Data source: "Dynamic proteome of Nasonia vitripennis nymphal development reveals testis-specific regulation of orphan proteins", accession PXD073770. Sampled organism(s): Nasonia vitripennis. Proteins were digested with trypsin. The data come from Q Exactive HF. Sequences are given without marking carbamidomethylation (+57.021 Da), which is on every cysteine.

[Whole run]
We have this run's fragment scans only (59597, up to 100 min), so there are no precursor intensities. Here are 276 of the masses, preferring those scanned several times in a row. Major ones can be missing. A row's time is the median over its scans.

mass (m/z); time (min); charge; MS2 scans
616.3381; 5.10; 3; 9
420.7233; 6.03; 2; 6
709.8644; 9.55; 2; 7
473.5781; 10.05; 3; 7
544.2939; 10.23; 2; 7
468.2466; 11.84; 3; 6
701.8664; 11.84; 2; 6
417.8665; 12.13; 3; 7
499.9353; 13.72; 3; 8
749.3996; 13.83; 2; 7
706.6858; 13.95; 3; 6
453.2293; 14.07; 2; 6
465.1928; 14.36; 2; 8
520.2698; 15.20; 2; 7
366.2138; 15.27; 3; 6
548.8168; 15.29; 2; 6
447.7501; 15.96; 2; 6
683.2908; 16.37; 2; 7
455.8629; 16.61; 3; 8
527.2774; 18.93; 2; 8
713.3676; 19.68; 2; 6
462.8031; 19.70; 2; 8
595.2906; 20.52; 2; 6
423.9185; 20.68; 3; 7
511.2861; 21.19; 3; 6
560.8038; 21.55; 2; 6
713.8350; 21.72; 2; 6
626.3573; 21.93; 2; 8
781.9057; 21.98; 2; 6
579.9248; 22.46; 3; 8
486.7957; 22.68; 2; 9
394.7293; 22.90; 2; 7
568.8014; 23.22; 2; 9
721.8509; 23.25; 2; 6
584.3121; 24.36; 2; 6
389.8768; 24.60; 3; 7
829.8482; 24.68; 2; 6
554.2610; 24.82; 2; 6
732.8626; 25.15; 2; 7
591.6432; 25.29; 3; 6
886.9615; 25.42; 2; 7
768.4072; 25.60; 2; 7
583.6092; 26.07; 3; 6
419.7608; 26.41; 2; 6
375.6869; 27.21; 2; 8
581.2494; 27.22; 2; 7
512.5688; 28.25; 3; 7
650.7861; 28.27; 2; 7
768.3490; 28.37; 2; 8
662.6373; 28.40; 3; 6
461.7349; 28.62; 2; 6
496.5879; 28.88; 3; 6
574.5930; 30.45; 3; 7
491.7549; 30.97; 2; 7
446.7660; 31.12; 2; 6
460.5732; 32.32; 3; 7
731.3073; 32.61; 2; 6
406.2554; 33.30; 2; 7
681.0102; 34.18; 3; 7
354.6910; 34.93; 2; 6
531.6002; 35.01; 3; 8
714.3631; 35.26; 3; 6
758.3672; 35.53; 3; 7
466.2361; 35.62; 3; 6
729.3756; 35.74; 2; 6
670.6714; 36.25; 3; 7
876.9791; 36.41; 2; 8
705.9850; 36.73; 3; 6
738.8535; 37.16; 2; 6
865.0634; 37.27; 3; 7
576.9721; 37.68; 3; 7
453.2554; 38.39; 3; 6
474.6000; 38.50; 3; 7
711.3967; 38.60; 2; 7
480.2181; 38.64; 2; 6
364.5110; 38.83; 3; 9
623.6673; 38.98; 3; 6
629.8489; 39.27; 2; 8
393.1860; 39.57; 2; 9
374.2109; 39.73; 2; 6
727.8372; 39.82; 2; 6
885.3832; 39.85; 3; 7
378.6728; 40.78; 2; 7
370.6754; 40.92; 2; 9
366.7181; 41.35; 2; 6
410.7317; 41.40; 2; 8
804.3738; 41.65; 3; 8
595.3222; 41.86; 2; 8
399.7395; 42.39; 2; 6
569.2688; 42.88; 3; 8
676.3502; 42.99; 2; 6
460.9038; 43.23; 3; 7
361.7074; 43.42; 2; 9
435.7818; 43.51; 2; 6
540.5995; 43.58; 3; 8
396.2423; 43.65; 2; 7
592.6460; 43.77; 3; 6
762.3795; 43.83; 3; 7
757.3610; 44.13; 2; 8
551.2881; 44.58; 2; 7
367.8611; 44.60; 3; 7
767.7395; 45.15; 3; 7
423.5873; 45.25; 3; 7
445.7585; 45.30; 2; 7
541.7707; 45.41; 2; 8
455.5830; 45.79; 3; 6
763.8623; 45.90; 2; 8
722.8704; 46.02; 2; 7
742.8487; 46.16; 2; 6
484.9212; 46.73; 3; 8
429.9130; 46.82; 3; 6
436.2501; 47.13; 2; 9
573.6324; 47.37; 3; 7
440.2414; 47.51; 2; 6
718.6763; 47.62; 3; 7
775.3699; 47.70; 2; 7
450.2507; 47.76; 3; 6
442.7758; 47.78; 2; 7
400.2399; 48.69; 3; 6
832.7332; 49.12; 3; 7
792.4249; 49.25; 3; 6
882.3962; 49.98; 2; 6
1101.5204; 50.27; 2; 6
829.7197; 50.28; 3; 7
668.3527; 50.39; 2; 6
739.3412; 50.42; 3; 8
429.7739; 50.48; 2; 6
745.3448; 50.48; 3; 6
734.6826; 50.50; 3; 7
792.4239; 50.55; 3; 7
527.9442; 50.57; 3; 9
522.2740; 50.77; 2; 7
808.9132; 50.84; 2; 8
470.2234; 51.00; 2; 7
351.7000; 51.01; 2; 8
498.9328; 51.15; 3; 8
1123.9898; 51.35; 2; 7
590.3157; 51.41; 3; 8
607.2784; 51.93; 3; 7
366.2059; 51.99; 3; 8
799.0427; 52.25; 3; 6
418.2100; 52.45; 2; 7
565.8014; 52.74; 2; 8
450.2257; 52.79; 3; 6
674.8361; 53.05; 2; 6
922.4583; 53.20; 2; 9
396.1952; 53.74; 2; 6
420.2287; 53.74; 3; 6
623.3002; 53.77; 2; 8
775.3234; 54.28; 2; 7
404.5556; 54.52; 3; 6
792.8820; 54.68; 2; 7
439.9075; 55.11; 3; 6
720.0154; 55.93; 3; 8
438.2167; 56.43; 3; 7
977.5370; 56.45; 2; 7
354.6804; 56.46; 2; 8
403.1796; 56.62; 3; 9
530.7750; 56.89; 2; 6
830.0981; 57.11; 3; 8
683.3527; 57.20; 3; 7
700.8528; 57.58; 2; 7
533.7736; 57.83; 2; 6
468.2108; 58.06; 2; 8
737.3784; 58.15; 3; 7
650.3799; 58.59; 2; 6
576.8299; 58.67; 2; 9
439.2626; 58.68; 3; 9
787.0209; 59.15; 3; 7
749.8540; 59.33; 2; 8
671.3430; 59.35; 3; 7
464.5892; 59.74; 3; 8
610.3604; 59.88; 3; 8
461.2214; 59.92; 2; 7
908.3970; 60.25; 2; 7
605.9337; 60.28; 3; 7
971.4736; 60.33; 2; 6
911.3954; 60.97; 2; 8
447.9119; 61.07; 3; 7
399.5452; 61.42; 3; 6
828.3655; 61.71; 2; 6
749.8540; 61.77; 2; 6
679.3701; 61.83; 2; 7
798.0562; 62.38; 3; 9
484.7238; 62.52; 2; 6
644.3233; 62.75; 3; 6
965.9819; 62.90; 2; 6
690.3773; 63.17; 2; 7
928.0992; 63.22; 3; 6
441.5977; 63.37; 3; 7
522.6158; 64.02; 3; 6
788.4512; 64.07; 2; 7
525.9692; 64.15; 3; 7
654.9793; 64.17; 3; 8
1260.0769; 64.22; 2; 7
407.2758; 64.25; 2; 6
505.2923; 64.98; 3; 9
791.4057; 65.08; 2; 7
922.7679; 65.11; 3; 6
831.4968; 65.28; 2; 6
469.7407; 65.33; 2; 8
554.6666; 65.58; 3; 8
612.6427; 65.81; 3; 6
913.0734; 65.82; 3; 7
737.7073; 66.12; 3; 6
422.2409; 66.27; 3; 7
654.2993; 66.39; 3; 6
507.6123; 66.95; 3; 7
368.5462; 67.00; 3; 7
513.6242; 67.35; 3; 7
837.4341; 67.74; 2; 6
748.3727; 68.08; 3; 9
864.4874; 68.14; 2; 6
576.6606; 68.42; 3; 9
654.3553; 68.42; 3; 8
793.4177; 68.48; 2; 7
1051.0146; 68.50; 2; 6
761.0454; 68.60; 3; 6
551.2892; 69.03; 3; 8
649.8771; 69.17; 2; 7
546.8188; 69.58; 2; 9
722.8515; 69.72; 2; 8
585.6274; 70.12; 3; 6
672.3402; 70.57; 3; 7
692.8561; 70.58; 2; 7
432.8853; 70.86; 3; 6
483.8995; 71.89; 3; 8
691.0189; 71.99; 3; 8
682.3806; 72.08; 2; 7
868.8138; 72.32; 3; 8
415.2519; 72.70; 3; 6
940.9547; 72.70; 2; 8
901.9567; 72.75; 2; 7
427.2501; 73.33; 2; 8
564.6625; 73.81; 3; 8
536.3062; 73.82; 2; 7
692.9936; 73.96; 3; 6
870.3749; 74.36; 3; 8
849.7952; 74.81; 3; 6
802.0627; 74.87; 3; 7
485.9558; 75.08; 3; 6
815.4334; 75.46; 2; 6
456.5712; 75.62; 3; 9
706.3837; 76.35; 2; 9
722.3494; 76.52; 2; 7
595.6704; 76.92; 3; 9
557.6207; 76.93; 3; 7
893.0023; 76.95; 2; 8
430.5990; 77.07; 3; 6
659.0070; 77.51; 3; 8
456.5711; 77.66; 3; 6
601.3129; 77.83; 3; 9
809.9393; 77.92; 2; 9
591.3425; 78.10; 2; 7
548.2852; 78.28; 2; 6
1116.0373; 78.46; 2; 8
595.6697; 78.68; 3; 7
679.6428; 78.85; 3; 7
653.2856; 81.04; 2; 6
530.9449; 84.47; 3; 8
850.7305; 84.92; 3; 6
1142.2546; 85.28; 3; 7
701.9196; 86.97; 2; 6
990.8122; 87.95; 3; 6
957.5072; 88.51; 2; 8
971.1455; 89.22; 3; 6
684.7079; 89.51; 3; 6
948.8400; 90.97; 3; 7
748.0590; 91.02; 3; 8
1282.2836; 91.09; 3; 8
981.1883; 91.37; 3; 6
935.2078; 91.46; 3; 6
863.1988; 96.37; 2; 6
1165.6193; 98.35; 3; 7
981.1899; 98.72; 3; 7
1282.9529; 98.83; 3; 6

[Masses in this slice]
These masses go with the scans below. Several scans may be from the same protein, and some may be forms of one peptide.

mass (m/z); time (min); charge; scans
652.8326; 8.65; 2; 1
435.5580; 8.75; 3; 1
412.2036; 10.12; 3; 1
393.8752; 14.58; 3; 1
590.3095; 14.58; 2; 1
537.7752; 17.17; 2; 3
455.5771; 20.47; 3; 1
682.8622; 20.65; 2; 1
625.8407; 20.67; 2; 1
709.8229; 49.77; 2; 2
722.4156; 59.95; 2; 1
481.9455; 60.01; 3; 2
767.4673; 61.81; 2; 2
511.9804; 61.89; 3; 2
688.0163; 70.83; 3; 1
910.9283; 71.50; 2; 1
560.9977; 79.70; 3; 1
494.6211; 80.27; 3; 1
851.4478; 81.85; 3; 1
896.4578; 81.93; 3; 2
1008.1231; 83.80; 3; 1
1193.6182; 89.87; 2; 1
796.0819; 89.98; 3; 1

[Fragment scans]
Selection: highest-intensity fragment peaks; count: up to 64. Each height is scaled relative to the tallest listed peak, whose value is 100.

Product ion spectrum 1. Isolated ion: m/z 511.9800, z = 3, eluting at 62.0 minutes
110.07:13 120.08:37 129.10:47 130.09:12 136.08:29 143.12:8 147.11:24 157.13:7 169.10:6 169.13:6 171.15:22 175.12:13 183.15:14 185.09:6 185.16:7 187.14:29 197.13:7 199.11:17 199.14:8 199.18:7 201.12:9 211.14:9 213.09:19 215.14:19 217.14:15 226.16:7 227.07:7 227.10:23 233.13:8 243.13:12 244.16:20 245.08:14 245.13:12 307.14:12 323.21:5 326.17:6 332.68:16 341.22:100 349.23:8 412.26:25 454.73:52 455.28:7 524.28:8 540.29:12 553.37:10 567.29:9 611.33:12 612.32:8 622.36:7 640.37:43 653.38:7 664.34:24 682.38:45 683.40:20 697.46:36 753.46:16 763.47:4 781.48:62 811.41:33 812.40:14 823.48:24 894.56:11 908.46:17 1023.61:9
ID: KPLTLEVIEVAPPK (near certain)
Protein: S-(hydroxymethyl)glutathione dehydrogenase (100118368, A0A7M7H841)
Ions assigned: 129.10 y1-H2O; 130.09 y1-NH3; 147.11 y1; 226.16 b2; 244.16 y2; 323.21 y3-H2O; 341.22 y3; 412.26 y4; 455.28 internal LEVI; 553.37 b5; 622.36 y6-H2O; 640.37 y6; 653.38 internal PLTLEV; 753.46 y7; 763.47 b7-H2O; 781.48 b7; 894.56 b8; 1023.61 b9

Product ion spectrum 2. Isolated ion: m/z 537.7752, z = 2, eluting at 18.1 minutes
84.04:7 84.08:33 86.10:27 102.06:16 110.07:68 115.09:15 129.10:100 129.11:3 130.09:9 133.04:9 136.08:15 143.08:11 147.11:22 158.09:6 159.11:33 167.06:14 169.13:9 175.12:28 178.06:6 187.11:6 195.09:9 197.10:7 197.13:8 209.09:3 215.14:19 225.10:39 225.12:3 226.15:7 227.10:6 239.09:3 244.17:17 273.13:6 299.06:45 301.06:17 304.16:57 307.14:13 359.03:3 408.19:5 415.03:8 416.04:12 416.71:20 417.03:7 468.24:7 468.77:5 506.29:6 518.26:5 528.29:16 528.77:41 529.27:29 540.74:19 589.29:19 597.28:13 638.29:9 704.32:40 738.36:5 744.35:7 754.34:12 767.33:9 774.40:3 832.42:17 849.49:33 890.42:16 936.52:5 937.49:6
ID: ELKDAVDER (near certain)
Protein: Spectrin beta chain (A0A7M7QK87)
Ions assigned: 84.04 imm E-H2O; 84.08 imm K-NH3; 86.10 imm L/I; 102.06 a1; 129.11 imm R; 158.09 y1-NH3; 175.12 y1; 215.14 a2; 225.12 b2-H2O; 304.16 y2; 408.19 y7-NH3²⁺; 416.71 y7²⁺; 468.24 b4-H2O; 518.26 y4; 528.77 parent-H2O²⁺; 589.29 y5; 704.32 y6; 832.42 y7

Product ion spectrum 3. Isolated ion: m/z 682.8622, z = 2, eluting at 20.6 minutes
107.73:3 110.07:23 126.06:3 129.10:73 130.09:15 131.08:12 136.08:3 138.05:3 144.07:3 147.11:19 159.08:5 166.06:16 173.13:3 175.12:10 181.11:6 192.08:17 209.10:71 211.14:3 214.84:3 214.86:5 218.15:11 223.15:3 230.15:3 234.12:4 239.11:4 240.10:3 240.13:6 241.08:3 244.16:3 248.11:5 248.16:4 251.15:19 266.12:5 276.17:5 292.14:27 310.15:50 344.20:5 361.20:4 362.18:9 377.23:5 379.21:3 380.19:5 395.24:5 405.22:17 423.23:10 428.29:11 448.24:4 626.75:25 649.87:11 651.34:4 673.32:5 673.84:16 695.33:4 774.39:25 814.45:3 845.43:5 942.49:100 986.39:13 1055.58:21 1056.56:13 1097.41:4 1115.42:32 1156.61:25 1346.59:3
ID: AHTLPAPTQAETK (near certain)
Protein: Spectrin beta chain (A0A7M7QK87)
Ions assigned: 110.07 imm H; 129.10 y1-H2O; 130.09 y1-NH3; 147.11 y1; 181.11 a2; 209.10 b2; 211.14 internal LP; 230.15 y2-H2O; 239.11 internal HT; 248.16 y2; 292.14 b3-H2O; 310.15 b3; 395.24 a4; 405.22 b4-H2O; 423.23 b4; 448.24 y4; 774.39 y7; 845.43 y8; 942.49 y9; 1055.58 y10; 1156.61 y11

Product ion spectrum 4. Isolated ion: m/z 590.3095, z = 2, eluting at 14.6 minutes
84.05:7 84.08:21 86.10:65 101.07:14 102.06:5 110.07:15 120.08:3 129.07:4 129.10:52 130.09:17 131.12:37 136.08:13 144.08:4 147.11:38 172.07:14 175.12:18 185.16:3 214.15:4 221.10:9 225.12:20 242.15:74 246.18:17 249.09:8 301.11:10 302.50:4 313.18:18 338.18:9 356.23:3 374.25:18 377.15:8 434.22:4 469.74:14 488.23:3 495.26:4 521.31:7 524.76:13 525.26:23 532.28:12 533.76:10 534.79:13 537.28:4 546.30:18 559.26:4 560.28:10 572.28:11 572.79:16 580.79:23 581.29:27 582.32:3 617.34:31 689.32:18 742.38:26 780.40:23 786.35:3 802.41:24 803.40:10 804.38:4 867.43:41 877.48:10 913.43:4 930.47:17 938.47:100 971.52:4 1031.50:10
ID: LQASYAGDKAR (near certain)
Protein: Spectrin beta chain (A0A7M7QK87)
Ions assigned: 84.05 imm Q-NH3; 84.08 imm K-NH3; 86.10 imm L/I; 101.07 imm Q; 129.07 internal AG; 136.08 imm Y; 175.12 y1; 214.15 a2; 225.12 b2-NH3; 242.15 b2; 313.18 b3; 374.25 y3; 434.22 y8²⁺; 469.74 y9²⁺; 524.76 y10-H2O²⁺; 525.26 y10-NH3²⁺; 533.76 y10²⁺; 546.30 y5; 617.34 y6; 780.40 y7; 867.43 y8; 938.47 y9

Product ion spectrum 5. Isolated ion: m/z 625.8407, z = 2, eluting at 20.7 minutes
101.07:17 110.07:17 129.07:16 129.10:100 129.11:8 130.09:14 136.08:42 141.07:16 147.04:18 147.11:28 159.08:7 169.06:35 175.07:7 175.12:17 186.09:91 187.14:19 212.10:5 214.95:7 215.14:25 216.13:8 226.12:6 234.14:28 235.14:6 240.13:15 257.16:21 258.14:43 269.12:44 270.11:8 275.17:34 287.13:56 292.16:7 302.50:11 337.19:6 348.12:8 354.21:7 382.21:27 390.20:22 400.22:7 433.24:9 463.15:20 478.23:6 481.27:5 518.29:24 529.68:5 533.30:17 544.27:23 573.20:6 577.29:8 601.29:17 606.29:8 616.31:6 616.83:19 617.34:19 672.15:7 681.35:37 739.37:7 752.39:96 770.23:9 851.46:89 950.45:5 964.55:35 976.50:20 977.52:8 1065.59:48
ID: GQTLVAYKDQK (near certain)
Protein: Spectrin beta chain (A0A7M7QK87)
Ions assigned: 101.07 imm Q; 129.10 y1-H2O; 130.09 y1-NH3; 136.08 imm Y; 147.11 y1; 169.06 b2-NH3; 186.09 b2; 187.14 internal TL-CO; 215.14 internal TL; 257.16 y2-H2O; 258.14 y2-NH3; 269.12 b3-H2O; 270.11 b3-NH3; 275.17 y2; 287.13 b3; 292.16 internal YK; 382.21 b4-H2O; 390.20 y3; 400.22 b4; 478.23 internal AYKD; 481.27 b5-H2O; 518.29 y4; 533.30 y9²⁺; 544.27 b10-NH3²⁺; 681.35 y5; 752.39 y6; 851.46 y7; 964.55 y8; 976.50 b9; 1065.59 y9

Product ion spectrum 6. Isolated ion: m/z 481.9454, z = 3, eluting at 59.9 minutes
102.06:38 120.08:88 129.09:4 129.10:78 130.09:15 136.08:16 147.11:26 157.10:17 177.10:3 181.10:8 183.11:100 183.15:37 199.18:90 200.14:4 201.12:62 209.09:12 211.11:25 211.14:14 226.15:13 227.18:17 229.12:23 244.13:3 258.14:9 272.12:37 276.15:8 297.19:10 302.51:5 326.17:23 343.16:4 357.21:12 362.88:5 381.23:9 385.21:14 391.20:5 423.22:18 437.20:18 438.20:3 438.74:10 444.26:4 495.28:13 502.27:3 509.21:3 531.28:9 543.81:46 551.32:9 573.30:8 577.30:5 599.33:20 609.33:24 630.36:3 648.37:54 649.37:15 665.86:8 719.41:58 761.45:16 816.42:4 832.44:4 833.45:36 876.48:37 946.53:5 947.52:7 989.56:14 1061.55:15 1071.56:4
ID: IIGVDINPAKFEK (very likely)
Protein: S-(hydroxymethyl)glutathione dehydrogenase (100118368, A0A7M7H841)
Ions assigned: 102.06 imm E; 120.08 imm F; 129.10 y1-H2O; 130.09 y1-NH3; 147.11 y1; 199.18 a2; 227.18 b2; 258.14 y2-H2O; 272.12 internal GVD; 276.15 y2; 297.19 internal PAK; 343.16 internal DIN; 385.21 internal IGVD; 423.22 y3; 444.26 internal PAKF; 531.28 y9²⁺; 551.32 y4; 609.33 y11²⁺; 719.41 y6; 816.42 y7-NH3; 833.45 y7; 876.48 b9-NH3; 946.53 y8; 1061.55 y9

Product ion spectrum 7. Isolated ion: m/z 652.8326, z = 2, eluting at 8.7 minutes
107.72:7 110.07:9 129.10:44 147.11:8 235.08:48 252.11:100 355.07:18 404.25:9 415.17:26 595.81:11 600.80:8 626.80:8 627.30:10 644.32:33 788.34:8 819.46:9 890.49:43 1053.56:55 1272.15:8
ID: NHYASSQIKEK (near certain)
Protein: Spectrin beta chain (A0A7M7QK87)
Ions assigned: 110.07 imm H; 129.10 y1-H2O; 147.11 y1; 235.08 b2-NH3; 252.11 b2; 404.25 y3; 415.17 b3; 595.81 y10²⁺; 644.32 parent-NH3²⁺; 788.34 b7; 819.46 y7; 890.49 y8; 1053.56 y9

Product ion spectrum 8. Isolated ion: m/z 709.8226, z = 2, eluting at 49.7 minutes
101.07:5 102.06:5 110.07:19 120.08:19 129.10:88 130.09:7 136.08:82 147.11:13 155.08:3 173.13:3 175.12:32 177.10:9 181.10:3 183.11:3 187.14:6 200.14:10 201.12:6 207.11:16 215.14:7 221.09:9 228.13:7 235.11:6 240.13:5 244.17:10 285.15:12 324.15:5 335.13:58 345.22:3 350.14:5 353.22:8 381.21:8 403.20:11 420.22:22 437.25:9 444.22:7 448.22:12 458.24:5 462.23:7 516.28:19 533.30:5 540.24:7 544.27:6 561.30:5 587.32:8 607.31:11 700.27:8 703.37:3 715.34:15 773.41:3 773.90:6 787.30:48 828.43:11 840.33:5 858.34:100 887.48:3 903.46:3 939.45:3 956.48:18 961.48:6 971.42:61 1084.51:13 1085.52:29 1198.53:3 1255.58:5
ID: YGNLLASCSYDR (near certain)
Protein: Protein SEC13 homolog (100115052, A0A7M7G1W8)
Ions assigned: 136.08 imm Y; 175.12 y1; 200.14 internal NL-CO; 221.09 b2; 228.13 internal NL; 285.15 internal GNL; 335.13 b3; 420.22 a4; 448.22 b4; 533.30 a5; 540.24 y4; 544.27 b5-NH3; 561.30 b5; 700.27 y5; 787.30 y6; 840.33 y7-H2O; 858.34 y7; 971.42 y8; 1084.51 y9; 1255.58 y11

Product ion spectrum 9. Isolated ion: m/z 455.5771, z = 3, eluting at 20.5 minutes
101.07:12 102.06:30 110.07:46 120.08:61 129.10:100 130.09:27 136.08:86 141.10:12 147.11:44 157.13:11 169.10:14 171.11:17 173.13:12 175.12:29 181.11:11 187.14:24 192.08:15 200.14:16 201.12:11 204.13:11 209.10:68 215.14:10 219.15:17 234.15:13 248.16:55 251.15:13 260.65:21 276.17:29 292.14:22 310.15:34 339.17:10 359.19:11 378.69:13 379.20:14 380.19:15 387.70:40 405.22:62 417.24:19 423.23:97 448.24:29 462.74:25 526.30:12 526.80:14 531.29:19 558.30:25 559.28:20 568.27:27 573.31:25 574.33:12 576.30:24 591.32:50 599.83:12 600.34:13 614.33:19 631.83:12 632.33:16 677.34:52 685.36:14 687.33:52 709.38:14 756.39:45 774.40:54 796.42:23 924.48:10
The same neutral mass as scan 3, at another charge and at about the same time. Recurring here: that scan's b2, b3, b4, y1, y2, y4 and y7.
ID: AHTLPAPTQAETK (near certain)
Protein: Spectrin beta chain (A0A7M7QK87)
Ions assigned: 101.07 imm Q; 102.06 imm E; 110.07 imm H; 129.10 y1-H2O; 130.09 y1-NH3; 141.10 internal PA-CO; 147.11 y1; 169.10 internal PA; 181.11 a2; 187.14 internal TL-CO; 209.10 b2; 215.14 internal TL; 248.16 y2; 260.65 b5²⁺; 292.14 b3-H2O; 310.15 b3; 359.19 y3-H2O; 378.69 y7-H2O²⁺; 387.70 y7²⁺; 405.22 b4-H2O; 423.23 b4; 448.24 y4; 462.74 y9-H2O²⁺; 559.28 b11²⁺; 573.31 b6-H2O; 576.30 y5; 591.32 b6; 677.34 y6; 756.39 y7-H2O; 774.40 y7; 924.48 y9-H2O

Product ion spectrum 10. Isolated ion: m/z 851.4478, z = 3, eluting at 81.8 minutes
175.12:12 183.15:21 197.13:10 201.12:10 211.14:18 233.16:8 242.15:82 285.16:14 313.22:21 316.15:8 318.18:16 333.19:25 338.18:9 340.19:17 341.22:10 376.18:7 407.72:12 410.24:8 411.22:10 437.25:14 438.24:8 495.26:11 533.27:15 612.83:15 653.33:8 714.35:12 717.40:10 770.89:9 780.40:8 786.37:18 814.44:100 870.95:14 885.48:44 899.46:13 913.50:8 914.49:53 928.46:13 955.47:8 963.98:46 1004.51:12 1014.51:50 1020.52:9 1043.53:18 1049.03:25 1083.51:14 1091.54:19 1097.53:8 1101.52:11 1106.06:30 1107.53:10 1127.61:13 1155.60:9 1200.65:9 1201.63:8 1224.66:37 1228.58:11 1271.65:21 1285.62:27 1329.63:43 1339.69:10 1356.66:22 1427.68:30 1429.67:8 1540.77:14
ID: VAAVNGIADSLIAAGHSDAATIAEWK with an M+1 precursor (near certain)
Protein: Spectrin beta chain (A0A7M7QK87)
Ions assigned: 242.15 b3; 285.16 internal AVN; 313.22 a4; 316.15 internal DSL; 333.19 y2; 341.22 b4; 437.25 b5-H2O; 438.24 b5-NH3; 495.26 b6-NH3; 533.27 y4; 714.35 y14²⁺; 770.89 y15²⁺; 870.95 y17²⁺; 928.46 y18²⁺; 955.47 y19-NH3²⁺; 963.98 y19²⁺; 1004.51 y9; 1020.52 y20²⁺; 1049.03 y21²⁺; 1091.54 y10; 1097.53 y22-NH3²⁺; 1106.06 y22²⁺; 1155.60 y23²⁺; 1228.58 y11; 1285.62 y12; 1356.66 y13; 1427.68 y14; 1540.77 y15

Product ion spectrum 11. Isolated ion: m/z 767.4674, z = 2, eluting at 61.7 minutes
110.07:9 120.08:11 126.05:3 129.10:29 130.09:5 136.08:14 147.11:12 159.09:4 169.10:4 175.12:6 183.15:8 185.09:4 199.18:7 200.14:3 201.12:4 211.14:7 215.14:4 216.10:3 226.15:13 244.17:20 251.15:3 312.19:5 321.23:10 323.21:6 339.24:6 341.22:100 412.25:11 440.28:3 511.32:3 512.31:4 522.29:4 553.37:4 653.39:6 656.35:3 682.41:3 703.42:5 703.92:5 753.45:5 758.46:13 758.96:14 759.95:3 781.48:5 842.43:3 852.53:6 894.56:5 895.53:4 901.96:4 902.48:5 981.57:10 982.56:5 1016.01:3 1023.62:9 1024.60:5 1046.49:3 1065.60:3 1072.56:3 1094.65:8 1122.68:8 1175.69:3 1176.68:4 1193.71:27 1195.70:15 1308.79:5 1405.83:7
Same neutral mass as scan 1, in a different charge state and at about the same time. Shared peaks include that scan's b7, b8, b9, y1, y2, y3, y4 and y7.
ID: KPLTLEVIEVAPPK (near certain)
Protein: S-(hydroxymethyl)glutathione dehydrogenase (100118368, A0A7M7H841)
Ions assigned: 129.10 y1-H2O; 130.09 y1-NH3; 147.11 y1; 169.10 internal AP; 183.15 internal PL-CO; 211.14 internal PL; 215.14 internal LT; 226.15 b2; 244.17 y2; 312.19 internal PLT; 321.23 b3-H2O; 323.21 y3-H2O; 339.24 b3; 341.22 y3; 412.25 y4; 440.28 b4; 511.32 y5; 512.31 b9²⁺; 553.37 b5; 653.39 internal PLTLEV; 682.41 b6; 703.42 y13²⁺; 753.45 y7; 758.46 parent-H2O²⁺; 758.96 parent-NH3²⁺; 781.48 b7; 852.53 y8; 894.56 b8; 981.57 y9; 1023.62 b9; 1094.65 y10; 1122.68 b10; 1175.69 b11-H2O; 1176.68 b11-NH3; 1193.71 b11; 1195.70 y11; 1308.79 y12; 1405.83 y13

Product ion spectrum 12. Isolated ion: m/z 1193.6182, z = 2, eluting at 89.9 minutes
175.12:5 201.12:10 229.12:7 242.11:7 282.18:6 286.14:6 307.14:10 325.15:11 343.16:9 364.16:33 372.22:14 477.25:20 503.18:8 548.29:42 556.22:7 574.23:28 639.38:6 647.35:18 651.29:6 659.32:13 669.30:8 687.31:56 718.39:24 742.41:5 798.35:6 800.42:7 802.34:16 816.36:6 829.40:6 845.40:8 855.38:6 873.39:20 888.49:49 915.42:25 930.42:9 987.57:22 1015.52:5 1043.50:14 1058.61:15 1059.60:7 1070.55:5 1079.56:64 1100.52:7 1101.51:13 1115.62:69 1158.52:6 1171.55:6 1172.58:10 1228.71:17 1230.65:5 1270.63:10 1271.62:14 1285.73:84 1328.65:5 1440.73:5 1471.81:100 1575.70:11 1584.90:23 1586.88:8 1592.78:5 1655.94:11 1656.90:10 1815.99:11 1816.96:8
ID: VEPGSTCAIWGLGAVGLAVALGCK (near certain)
Protein: S-(hydroxymethyl)glutathione dehydrogenase (100118368, A0A7M7H841)
Ions assigned: 201.12 a2; 229.12 b2; 242.11 internal PGS; 307.14 y2; 343.16 internal PGST; 364.16 y3; 477.25 y4; 548.29 y5; 574.23 internal PGSTCA; 647.35 y6; 718.39 y7; 802.34 b8; 888.49 y9; 915.42 b9; 987.57 y10; 1058.61 y11; 1070.55 y22-H2O²⁺; 1079.56 y22²⁺; 1101.51 b10; 1115.62 y12; 1158.52 b11; 1228.71 y13; 1271.62 b12; 1285.73 y14; 1328.65 b13; 1471.81 y15; 1584.90 y16; 1655.94 y17; 1815.99 y18

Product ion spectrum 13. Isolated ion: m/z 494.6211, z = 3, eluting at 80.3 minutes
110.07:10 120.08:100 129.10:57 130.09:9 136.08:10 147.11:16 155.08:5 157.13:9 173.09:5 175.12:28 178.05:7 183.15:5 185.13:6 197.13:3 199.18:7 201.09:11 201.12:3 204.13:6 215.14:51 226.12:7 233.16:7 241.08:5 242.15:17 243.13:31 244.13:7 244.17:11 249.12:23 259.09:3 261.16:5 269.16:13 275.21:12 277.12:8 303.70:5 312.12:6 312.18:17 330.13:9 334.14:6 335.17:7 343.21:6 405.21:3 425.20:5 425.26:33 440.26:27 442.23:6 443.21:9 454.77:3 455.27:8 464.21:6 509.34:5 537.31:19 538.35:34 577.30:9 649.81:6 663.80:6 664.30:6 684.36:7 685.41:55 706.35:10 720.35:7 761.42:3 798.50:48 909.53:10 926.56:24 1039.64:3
ID: LEEALQLFILHR (near certain)
Protein: Spectrin beta chain (A0A7M7QK87)
Ions assigned: 110.07 imm H; 120.08 imm F; 157.13 internal AL-CO; 173.09 internal EA-CO; 175.12 y1; 185.13 internal AL; 201.09 internal EA; 215.14 a2; 233.16 internal LF-CO; 241.08 internal EE-H2O; 242.15 internal LQ; 243.13 b2; 259.09 internal EE; 261.16 internal LF; 312.12 internal EEA-H2O; 312.18 y2; 330.13 internal EEA; 343.21 y5²⁺; 425.20 b4-H2O; 425.26 y3; 442.23 internal EALQ; 443.21 b4; 455.27 y7-NH3²⁺; 538.35 y4; 684.36 b6; 685.41 y5; 798.50 y6; 909.53 y7-NH3; 926.56 y7; 1039.64 y8

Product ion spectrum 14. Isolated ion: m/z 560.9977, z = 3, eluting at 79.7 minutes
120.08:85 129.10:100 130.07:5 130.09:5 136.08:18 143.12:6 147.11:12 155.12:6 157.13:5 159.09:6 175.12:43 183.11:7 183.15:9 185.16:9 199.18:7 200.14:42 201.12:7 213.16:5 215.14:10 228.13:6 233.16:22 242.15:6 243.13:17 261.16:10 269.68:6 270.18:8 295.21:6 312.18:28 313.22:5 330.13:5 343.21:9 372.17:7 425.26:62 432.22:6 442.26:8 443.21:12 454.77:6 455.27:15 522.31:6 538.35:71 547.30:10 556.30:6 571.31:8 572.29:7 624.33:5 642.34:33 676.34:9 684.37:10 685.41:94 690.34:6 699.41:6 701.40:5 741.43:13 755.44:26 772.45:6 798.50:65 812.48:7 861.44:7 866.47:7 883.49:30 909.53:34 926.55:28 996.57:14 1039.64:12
Compared with scan 13, the neutral mass is about 199.13 Da heavier. Recurring here: that scan's y2, y3, y4, y5, y5²⁺, y6, y7 and y8. Moved by the same mass: scan 13's b4 to 642.34 (b6 here), b6 to 883.49 (b8 here).
ID: AKLEEALQLFILHR (near certain)
Protein: Spectrin beta chain (A0A7M7QK87)
Ions assigned: 120.08 imm F; 175.12 y1; 183.11 b2-NH3; 200.14 b2; 215.14 internal LE-CO; 233.16 internal LF-CO; 242.15 internal LQ; 243.13 internal LE; 261.16 internal LF; 269.68 y4²⁺; 295.21 b3-H2O; 312.18 y2; 313.22 b3; 330.13 internal EEA; 343.21 y5²⁺; 372.17 internal LEE; 425.26 y3; 443.21 internal LEEA; 455.27 y7-NH3²⁺; 538.35 y4; 571.31 b5; 624.33 b6-H2O; 642.34 b6; 685.41 y5; 741.43 y12²⁺; 755.44 b7; 798.50 y6; 866.47 b8-NH3; 883.49 b8; 909.53 y7-NH3; 926.55 y7; 996.57 b9; 1039.64 y8

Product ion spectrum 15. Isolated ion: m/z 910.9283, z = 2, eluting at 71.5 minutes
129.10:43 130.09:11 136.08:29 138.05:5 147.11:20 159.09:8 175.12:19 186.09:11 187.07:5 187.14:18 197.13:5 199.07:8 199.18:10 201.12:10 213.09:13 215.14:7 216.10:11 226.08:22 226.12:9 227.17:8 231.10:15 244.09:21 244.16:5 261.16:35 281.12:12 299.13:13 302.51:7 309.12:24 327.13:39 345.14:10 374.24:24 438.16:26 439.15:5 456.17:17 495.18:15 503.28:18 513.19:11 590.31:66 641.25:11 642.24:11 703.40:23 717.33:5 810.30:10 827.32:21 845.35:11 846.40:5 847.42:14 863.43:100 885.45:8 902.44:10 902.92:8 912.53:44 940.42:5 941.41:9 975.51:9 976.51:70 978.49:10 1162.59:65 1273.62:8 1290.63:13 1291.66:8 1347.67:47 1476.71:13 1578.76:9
ID: ENTEGQWICISELNK (near certain)
Protein: Protein SEC13 homolog (100115052, A0A7M7G1W8)
Ions assigned: 129.10 y1-H2O; 130.09 y1-NH3; 147.11 y1; 159.09 imm W; 186.09 internal GQ; 187.07 internal EG; 201.12 internal IS; 213.09 internal TE-H2O; 216.10 a2; 226.08 b2-H2O; 231.10 internal TE; 244.09 b2; 261.16 y2; 327.13 b3-H2O; 345.14 b3; 374.24 y3; 456.17 b4-H2O; 503.28 y4; 513.19 b5-H2O; 590.31 y5; 641.25 b6-H2O; 642.24 b6-NH3; 703.40 y6; 827.32 b7-H2O; 863.43 y7; 940.42 b8-H2O; 941.41 b8-NH3; 976.51 y8; 1162.59 y9; 1273.62 y10-NH3; 1347.67 y11; 1476.71 y12

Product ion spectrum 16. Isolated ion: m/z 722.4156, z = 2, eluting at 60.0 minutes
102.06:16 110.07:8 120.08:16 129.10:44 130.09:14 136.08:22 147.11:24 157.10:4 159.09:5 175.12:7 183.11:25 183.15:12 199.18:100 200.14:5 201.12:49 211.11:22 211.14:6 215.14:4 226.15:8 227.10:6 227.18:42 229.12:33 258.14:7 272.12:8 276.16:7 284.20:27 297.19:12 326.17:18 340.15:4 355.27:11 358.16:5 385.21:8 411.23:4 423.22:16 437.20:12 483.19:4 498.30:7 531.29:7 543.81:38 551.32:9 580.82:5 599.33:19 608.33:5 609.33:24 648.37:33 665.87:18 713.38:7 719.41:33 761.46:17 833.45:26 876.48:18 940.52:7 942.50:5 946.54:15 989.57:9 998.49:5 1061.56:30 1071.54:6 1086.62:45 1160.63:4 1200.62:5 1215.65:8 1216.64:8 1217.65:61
Same neutral mass as scan 6, in a different charge state and at about the same time. Shared peaks include scan 6's y3, y4, y6, y7, y8, y9, y9²⁺ and y11²⁺.
ID: IIGVDINPAKFEK (near certain)
Protein: S-(hydroxymethyl)glutathione dehydrogenase (100118368, A0A7M7H841)
Ions assigned: 102.06 imm E; 120.08 imm F; 129.10 y1-H2O; 130.09 y1-NH3; 147.11 y1; 157.10 internal GV; 199.18 a2; 200.14 internal AK; 201.12 internal DI-CO; 227.18 b2; 229.12 internal DI; 258.14 y2-H2O; 272.12 internal GVD; 276.16 y2; 284.20 b3; 297.19 internal PAK; 385.21 internal IGVD; 411.23 internal NPAK; 423.22 y3; 498.30 b5; 531.29 y9²⁺; 551.32 y4; 580.82 y10²⁺; 609.33 y11²⁺; 665.87 y12²⁺; 719.41 y6; 833.45 y7; 876.48 b9-NH3; 946.54 y8; 1061.56 y9; 1160.63 y10; 1200.62 y11-NH3; 1217.65 y11

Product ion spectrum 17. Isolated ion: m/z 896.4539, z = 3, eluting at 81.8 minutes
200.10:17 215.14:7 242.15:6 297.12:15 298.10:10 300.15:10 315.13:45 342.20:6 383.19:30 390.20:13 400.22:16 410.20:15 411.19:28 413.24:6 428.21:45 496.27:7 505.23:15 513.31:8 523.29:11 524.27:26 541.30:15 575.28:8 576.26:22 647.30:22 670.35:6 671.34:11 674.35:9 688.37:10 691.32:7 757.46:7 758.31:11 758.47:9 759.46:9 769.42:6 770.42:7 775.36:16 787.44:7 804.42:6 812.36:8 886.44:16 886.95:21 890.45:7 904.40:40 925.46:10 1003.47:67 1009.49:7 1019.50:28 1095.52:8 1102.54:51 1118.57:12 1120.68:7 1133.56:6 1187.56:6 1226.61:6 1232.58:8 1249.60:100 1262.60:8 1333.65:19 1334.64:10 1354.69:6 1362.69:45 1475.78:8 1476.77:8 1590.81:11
ID: HGNFIQDLSTLQSQVSQIQEESAK (very likely)
Protein: Spectrin beta chain (A0A7M7QK87)
Ions assigned: 691.32 y6; 804.42 y7; 812.36 b7; 890.45 parent-H2O³⁺; 925.46 b8; 1019.50 y9; 1095.52 b10-H2O; 1118.57 y10; 1226.61 b11; 1262.60 b23-NH3²⁺; 1333.65 y12; 1354.69 b12
Probably co-isolated: QADIIFVVEQAADNEK (2+, m/z 895.45): 200.10 b2; 315.13 b3; 390.20 y3; 428.21 b4; 505.23 y4; 541.30 b5; 576.26 y5; 647.30 y6; 688.37 b6; 775.36 y7; 787.44 b7; 904.40 y8; 1003.47 y9; 1102.54 y10; 1249.60 y11; 1362.69 y12; 1475.78 y13; 1590.81 y14

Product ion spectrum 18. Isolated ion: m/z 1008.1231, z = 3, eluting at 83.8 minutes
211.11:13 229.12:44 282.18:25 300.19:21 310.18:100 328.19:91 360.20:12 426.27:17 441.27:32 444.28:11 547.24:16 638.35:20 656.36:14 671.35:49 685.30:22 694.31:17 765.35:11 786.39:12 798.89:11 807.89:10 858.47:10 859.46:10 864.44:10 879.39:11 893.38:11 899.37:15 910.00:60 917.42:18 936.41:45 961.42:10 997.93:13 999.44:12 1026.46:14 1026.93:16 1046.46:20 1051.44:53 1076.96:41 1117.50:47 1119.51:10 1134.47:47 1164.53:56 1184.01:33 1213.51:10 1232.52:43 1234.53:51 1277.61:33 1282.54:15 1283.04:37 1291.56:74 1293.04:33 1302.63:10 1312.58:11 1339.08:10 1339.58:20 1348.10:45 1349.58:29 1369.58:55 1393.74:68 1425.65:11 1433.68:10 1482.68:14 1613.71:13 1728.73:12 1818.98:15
ID: [Acetyl]-VSVLNTVDTGHEDMIHDAEMDYYGLR (near certain)
Protein: Protein SEC13 homolog (100115052, A0A7M7G1W8)
Ions assigned: 211.11 b2-H2O; 229.12 b2; 300.19 a3; 310.18 b3-H2O; 328.19 b3; 441.27 b4; 638.35 b6-H2O; 656.36 b6; 671.35 y5; 685.30 y11²⁺; 917.42 y7; 997.93 y16²⁺; 1046.46 y8; 1076.96 y18²⁺; 1117.50 y9; 1134.47 y19²⁺; 1184.01 y20²⁺; 1232.52 y10; 1234.53 y21²⁺; 1277.61 b12-NH3; 1282.54 y22-H2O²⁺; 1283.04 y22-NH3²⁺; 1291.56 y22²⁺; 1339.08 y23-H2O²⁺; 1339.58 b23²⁺; 1348.10 y23²⁺; 1369.58 y11; 1482.68 y12; 1613.71 y13; 1728.73 y14

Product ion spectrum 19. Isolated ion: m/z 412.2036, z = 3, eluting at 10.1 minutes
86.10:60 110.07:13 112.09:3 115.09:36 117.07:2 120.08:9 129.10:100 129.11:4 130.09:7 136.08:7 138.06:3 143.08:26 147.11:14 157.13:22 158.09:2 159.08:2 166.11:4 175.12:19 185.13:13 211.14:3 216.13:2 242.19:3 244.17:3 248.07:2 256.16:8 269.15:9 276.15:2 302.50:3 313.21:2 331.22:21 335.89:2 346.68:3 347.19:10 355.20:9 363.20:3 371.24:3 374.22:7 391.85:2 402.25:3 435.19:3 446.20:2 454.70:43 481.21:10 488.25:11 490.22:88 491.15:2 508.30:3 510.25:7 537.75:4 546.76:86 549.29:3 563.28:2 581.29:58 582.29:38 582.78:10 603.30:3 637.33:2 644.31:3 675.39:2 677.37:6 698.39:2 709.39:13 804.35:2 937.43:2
ID: AALASCSQDRR (near certain)
Protein: Protein SEC13 homolog (100115052, A0A7M7G1W8)
Ions assigned: 86.10 imm L/I; 112.09 imm R-NH3; 115.09 a2; 129.11 imm R; 143.08 b2; 157.13 internal AL-CO; 158.09 y1-NH3; 159.08 internal AS; 166.11 y2²⁺; 175.12 y1; 185.13 internal AL; 248.07 internal SC; 256.16 b3; 331.22 y2; 454.70 y7²⁺; 481.21 y8-H2O²⁺; 490.22 y8²⁺; 537.75 y9-H2O²⁺; 546.76 y9²⁺; 582.29 y10²⁺; 644.31 y5-NH3

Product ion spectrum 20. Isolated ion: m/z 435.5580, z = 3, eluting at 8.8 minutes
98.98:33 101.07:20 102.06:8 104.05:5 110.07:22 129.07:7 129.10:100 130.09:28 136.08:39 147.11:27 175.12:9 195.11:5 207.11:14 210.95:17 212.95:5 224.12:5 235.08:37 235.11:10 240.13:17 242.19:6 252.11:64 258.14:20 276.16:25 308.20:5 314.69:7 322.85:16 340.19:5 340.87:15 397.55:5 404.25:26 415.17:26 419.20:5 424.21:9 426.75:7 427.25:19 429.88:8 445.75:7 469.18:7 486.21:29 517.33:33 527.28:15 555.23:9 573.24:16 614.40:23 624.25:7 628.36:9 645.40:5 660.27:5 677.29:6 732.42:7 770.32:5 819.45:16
Same neutral mass as scan 7, in a different charge state and at about the same time. Shared peaks include that scan's b2, b3, y1, y3 and y7.
ID: NHYASSQIKEK (near certain)
Protein: Spectrin beta chain (A0A7M7QK87)
Ions assigned: 101.07 imm Q; 102.06 imm E; 110.07 imm H; 129.10 y1-H2O; 130.09 y1-NH3; 136.08 imm Y; 147.11 y1; 207.11 internal YA-CO; 224.12 a2; 235.08 b2-NH3; 235.11 internal YA; 242.19 internal IK; 252.11 b2; 258.14 y2-H2O; 276.16 y2; 314.69 y5-NH3²⁺; 404.25 y3; 415.17 b3; 429.88 parent-NH3³⁺; 445.75 y8²⁺; 469.18 b4-NH3; 486.21 b4; 517.33 y4; 527.28 y9²⁺; 555.23 b5-H2O; 573.24 b5; 628.36 y5-NH3; 645.40 y5; 660.27 b6; 732.42 y6; 770.32 b7-H2O; 819.45 y7

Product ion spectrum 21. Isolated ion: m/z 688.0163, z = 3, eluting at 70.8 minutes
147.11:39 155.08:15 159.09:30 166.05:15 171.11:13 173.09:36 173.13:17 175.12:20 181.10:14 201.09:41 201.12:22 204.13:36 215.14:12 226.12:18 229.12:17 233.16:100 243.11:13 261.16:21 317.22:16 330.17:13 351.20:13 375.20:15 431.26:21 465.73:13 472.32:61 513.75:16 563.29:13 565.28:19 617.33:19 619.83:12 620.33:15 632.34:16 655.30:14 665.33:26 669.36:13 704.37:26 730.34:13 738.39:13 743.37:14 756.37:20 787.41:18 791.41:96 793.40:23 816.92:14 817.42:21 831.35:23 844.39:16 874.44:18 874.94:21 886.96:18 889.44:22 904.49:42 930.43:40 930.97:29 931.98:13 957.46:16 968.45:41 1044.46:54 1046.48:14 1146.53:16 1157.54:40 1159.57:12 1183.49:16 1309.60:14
ID: AEIDTREDNLLSCINLGK with an M+1 precursor (near certain)
Protein: Spectrin beta chain (A0A7M7QK87)
Ions assigned: 147.11 y1; 173.09 a2; 201.09 b2; 204.13 y2; 317.22 y3; 431.26 y4; 704.37 y6; 791.41 y7; 816.92 y14²⁺; 874.44 y15²⁺; 874.94 y15²⁺ M+1; 904.49 y8; 930.43 b8; 930.97 y16²⁺; 1044.46 b9; 1157.54 b10

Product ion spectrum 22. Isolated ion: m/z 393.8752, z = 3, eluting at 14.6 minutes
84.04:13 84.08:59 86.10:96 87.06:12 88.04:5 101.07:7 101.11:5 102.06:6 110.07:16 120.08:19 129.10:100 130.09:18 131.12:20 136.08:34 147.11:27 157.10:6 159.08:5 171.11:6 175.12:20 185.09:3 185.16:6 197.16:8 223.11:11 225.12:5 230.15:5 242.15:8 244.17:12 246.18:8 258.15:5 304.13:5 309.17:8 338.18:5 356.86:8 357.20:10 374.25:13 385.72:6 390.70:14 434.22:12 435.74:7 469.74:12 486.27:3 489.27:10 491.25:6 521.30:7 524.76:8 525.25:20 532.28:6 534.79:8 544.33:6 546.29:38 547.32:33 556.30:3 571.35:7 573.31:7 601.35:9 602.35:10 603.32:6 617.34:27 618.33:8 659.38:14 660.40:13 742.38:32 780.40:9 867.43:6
The same neutral mass as scan 4, at another charge and at about the same time. The peaks in common include that scan's y1, y3, y5, y6, y7, y8, y8²⁺ and y9²⁺.
ID: LQASYAGDKAR (near certain)
Protein: Spectrin beta chain (A0A7M7QK87)
Ions assigned: 84.04 imm Q-NH3; 84.08 imm K-NH3; 86.10 imm L/I; 88.04 imm D; 101.07 imm Q; 101.11 imm K; 136.08 imm Y; 175.12 y1; 225.12 b2-NH3; 242.15 b2; 309.17 y6²⁺; 374.25 y3; 390.70 y7²⁺; 434.22 y8²⁺; 469.74 y9²⁺; 524.76 y10-H2O²⁺; 525.25 y10-NH3²⁺; 546.29 y5; 617.34 y6; 780.40 y7; 867.43 y8

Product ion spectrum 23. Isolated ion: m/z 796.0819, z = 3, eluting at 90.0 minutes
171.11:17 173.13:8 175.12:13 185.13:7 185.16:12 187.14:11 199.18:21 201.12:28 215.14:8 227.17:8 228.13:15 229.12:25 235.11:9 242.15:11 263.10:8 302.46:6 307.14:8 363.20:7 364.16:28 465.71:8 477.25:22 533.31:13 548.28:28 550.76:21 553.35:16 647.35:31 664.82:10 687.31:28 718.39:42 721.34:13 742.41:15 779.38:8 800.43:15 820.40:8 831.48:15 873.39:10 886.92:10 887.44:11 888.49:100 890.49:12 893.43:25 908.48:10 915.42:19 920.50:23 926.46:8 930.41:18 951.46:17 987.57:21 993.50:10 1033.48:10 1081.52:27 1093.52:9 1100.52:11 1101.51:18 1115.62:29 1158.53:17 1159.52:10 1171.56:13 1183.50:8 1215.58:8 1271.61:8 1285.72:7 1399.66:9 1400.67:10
The same neutral mass as scan 12, at another charge and at about the same time. The peaks in common include scan 12's y4, y5, y6, y7, y9, y10, y12 and y14.
ID: VEPGSTCAIWGLGAVGLAVALGCK (near certain)
Protein: S-(hydroxymethyl)glutathione dehydrogenase (100118368, A0A7M7H841)
Ions assigned: 171.11 internal GL; 185.13 internal AI; 201.12 a2; 228.13 internal GLG; 229.12 b2; 242.15 internal LGA; 307.14 y2; 364.16 y3; 477.25 y4; 548.28 y5; 647.35 y6; 718.39 y7; 831.48 y8; 888.49 y9; 908.48 y18²⁺; 915.42 b9; 987.57 y10; 993.50 y20-H2O²⁺; 1101.51 b10; 1115.62 y12; 1158.53 b11; 1271.61 b12; 1285.72 y14; 1399.66 b14; 1400.67 b14 M+1

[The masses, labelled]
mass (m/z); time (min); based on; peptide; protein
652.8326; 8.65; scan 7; NHYASSQIKEK; Spectrin beta chain (A0A7M7QK87)
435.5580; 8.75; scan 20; NHYASSQIKEK; Spectrin beta chain (A0A7M7QK87)
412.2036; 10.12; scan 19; AALASCSQDRR; Protein SEC13 homolog (A0A7M7G1W8)
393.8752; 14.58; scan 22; LQASYAGDKAR; Spectrin beta chain (A0A7M7QK87)
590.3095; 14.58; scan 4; LQASYAGDKAR; Spectrin beta chain (A0A7M7QK87)
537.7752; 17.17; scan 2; ELKDAVDER; Spectrin beta chain (A0A7M7QK87)
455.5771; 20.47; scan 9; AHTLPAPTQAETK; Spectrin beta chain (A0A7M7QK87)
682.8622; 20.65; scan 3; AHTLPAPTQAETK; Spectrin beta chain (A0A7M7QK87)
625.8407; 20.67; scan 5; GQTLVAYKDQK; Spectrin beta chain (A0A7M7QK87)
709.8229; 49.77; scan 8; YGNLLASCSYDR; Protein SEC13 homolog (A0A7M7G1W8)
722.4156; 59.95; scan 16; IIGVDINPAKFEK; S-(hydroxymethyl)glutathione dehydrogenase (A0A7M7H841)
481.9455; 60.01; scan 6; IIGVDINPAKFEK; S-(hydroxymethyl)glutathione dehydrogenase (A0A7M7H841)
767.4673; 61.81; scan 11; KPLTLEVIEVAPPK; S-(hydroxymethyl)glutathione dehydrogenase (A0A7M7H841)
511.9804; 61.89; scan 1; KPLTLEVIEVAPPK; S-(hydroxymethyl)glutathione dehydrogenase (A0A7M7H841)
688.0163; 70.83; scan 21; AEIDTREDNLLSCINLGK with an M+1 precursor; Spectrin beta chain (A0A7M7QK87)
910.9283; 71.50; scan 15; ENTEGQWICISELNK; Protein SEC13 homolog (A0A7M7G1W8)
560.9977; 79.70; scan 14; AKLEEALQLFILHR; Spectrin beta chain (A0A7M7QK87)
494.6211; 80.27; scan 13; LEEALQLFILHR; Spectrin beta chain (A0A7M7QK87)
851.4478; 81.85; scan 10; VAAVNGIADSLIAAGHSDAATIAEWK with an M+1 precursor; Spectrin beta chain (A0A7M7QK87)
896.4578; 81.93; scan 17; HGNFIQDLSTLQSQVSQIQEESAK; Spectrin beta chain (A0A7M7QK87)
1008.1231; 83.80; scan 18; [Acetyl]-VSVLNTVDTGHEDMIHDAEMDYYGLR; Protein SEC13 homolog (A0A7M7G1W8)
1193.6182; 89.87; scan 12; VEPGSTCAIWGLGAVGLAVALGCK; S-(hydroxymethyl)glutathione dehydrogenase (A0A7M7H841)
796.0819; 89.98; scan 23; VEPGSTCAIWGLGAVGLAVALGCK; S-(hydroxymethyl)glutathione dehydrogenase (A0A7M7H841)

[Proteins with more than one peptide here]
- Scans 1, 6, 11, 12, 16 and 23: 3 peptides of S-(hydroxymethyl)glutathione dehydrogenase (100118368, A0A7M7H841). These scans cover residues 21-34, 192-215 and 222-234 of its 377 residues.
- Scans 2, 3, 4, 5, 7, 9, 10, 13, 14, 17, 20, 21 and 22: 10 peptides of Spectrin beta chain (A0A7M7QK87). These scans cover residues 1575-1583, 1691-1704, 1754-1779, 1845-1879, 1957-1974, 1980-1990, 2203-2213 and 2291-2303 of its 2313 residues.
- Scans 8, 15, 18 and 19: 4 peptides of Protein SEC13 homolog (100115052, A0A7M7G1W8). These scans cover residues 2-27, 70-81, 224-234 and 284-298 of its 311 residues.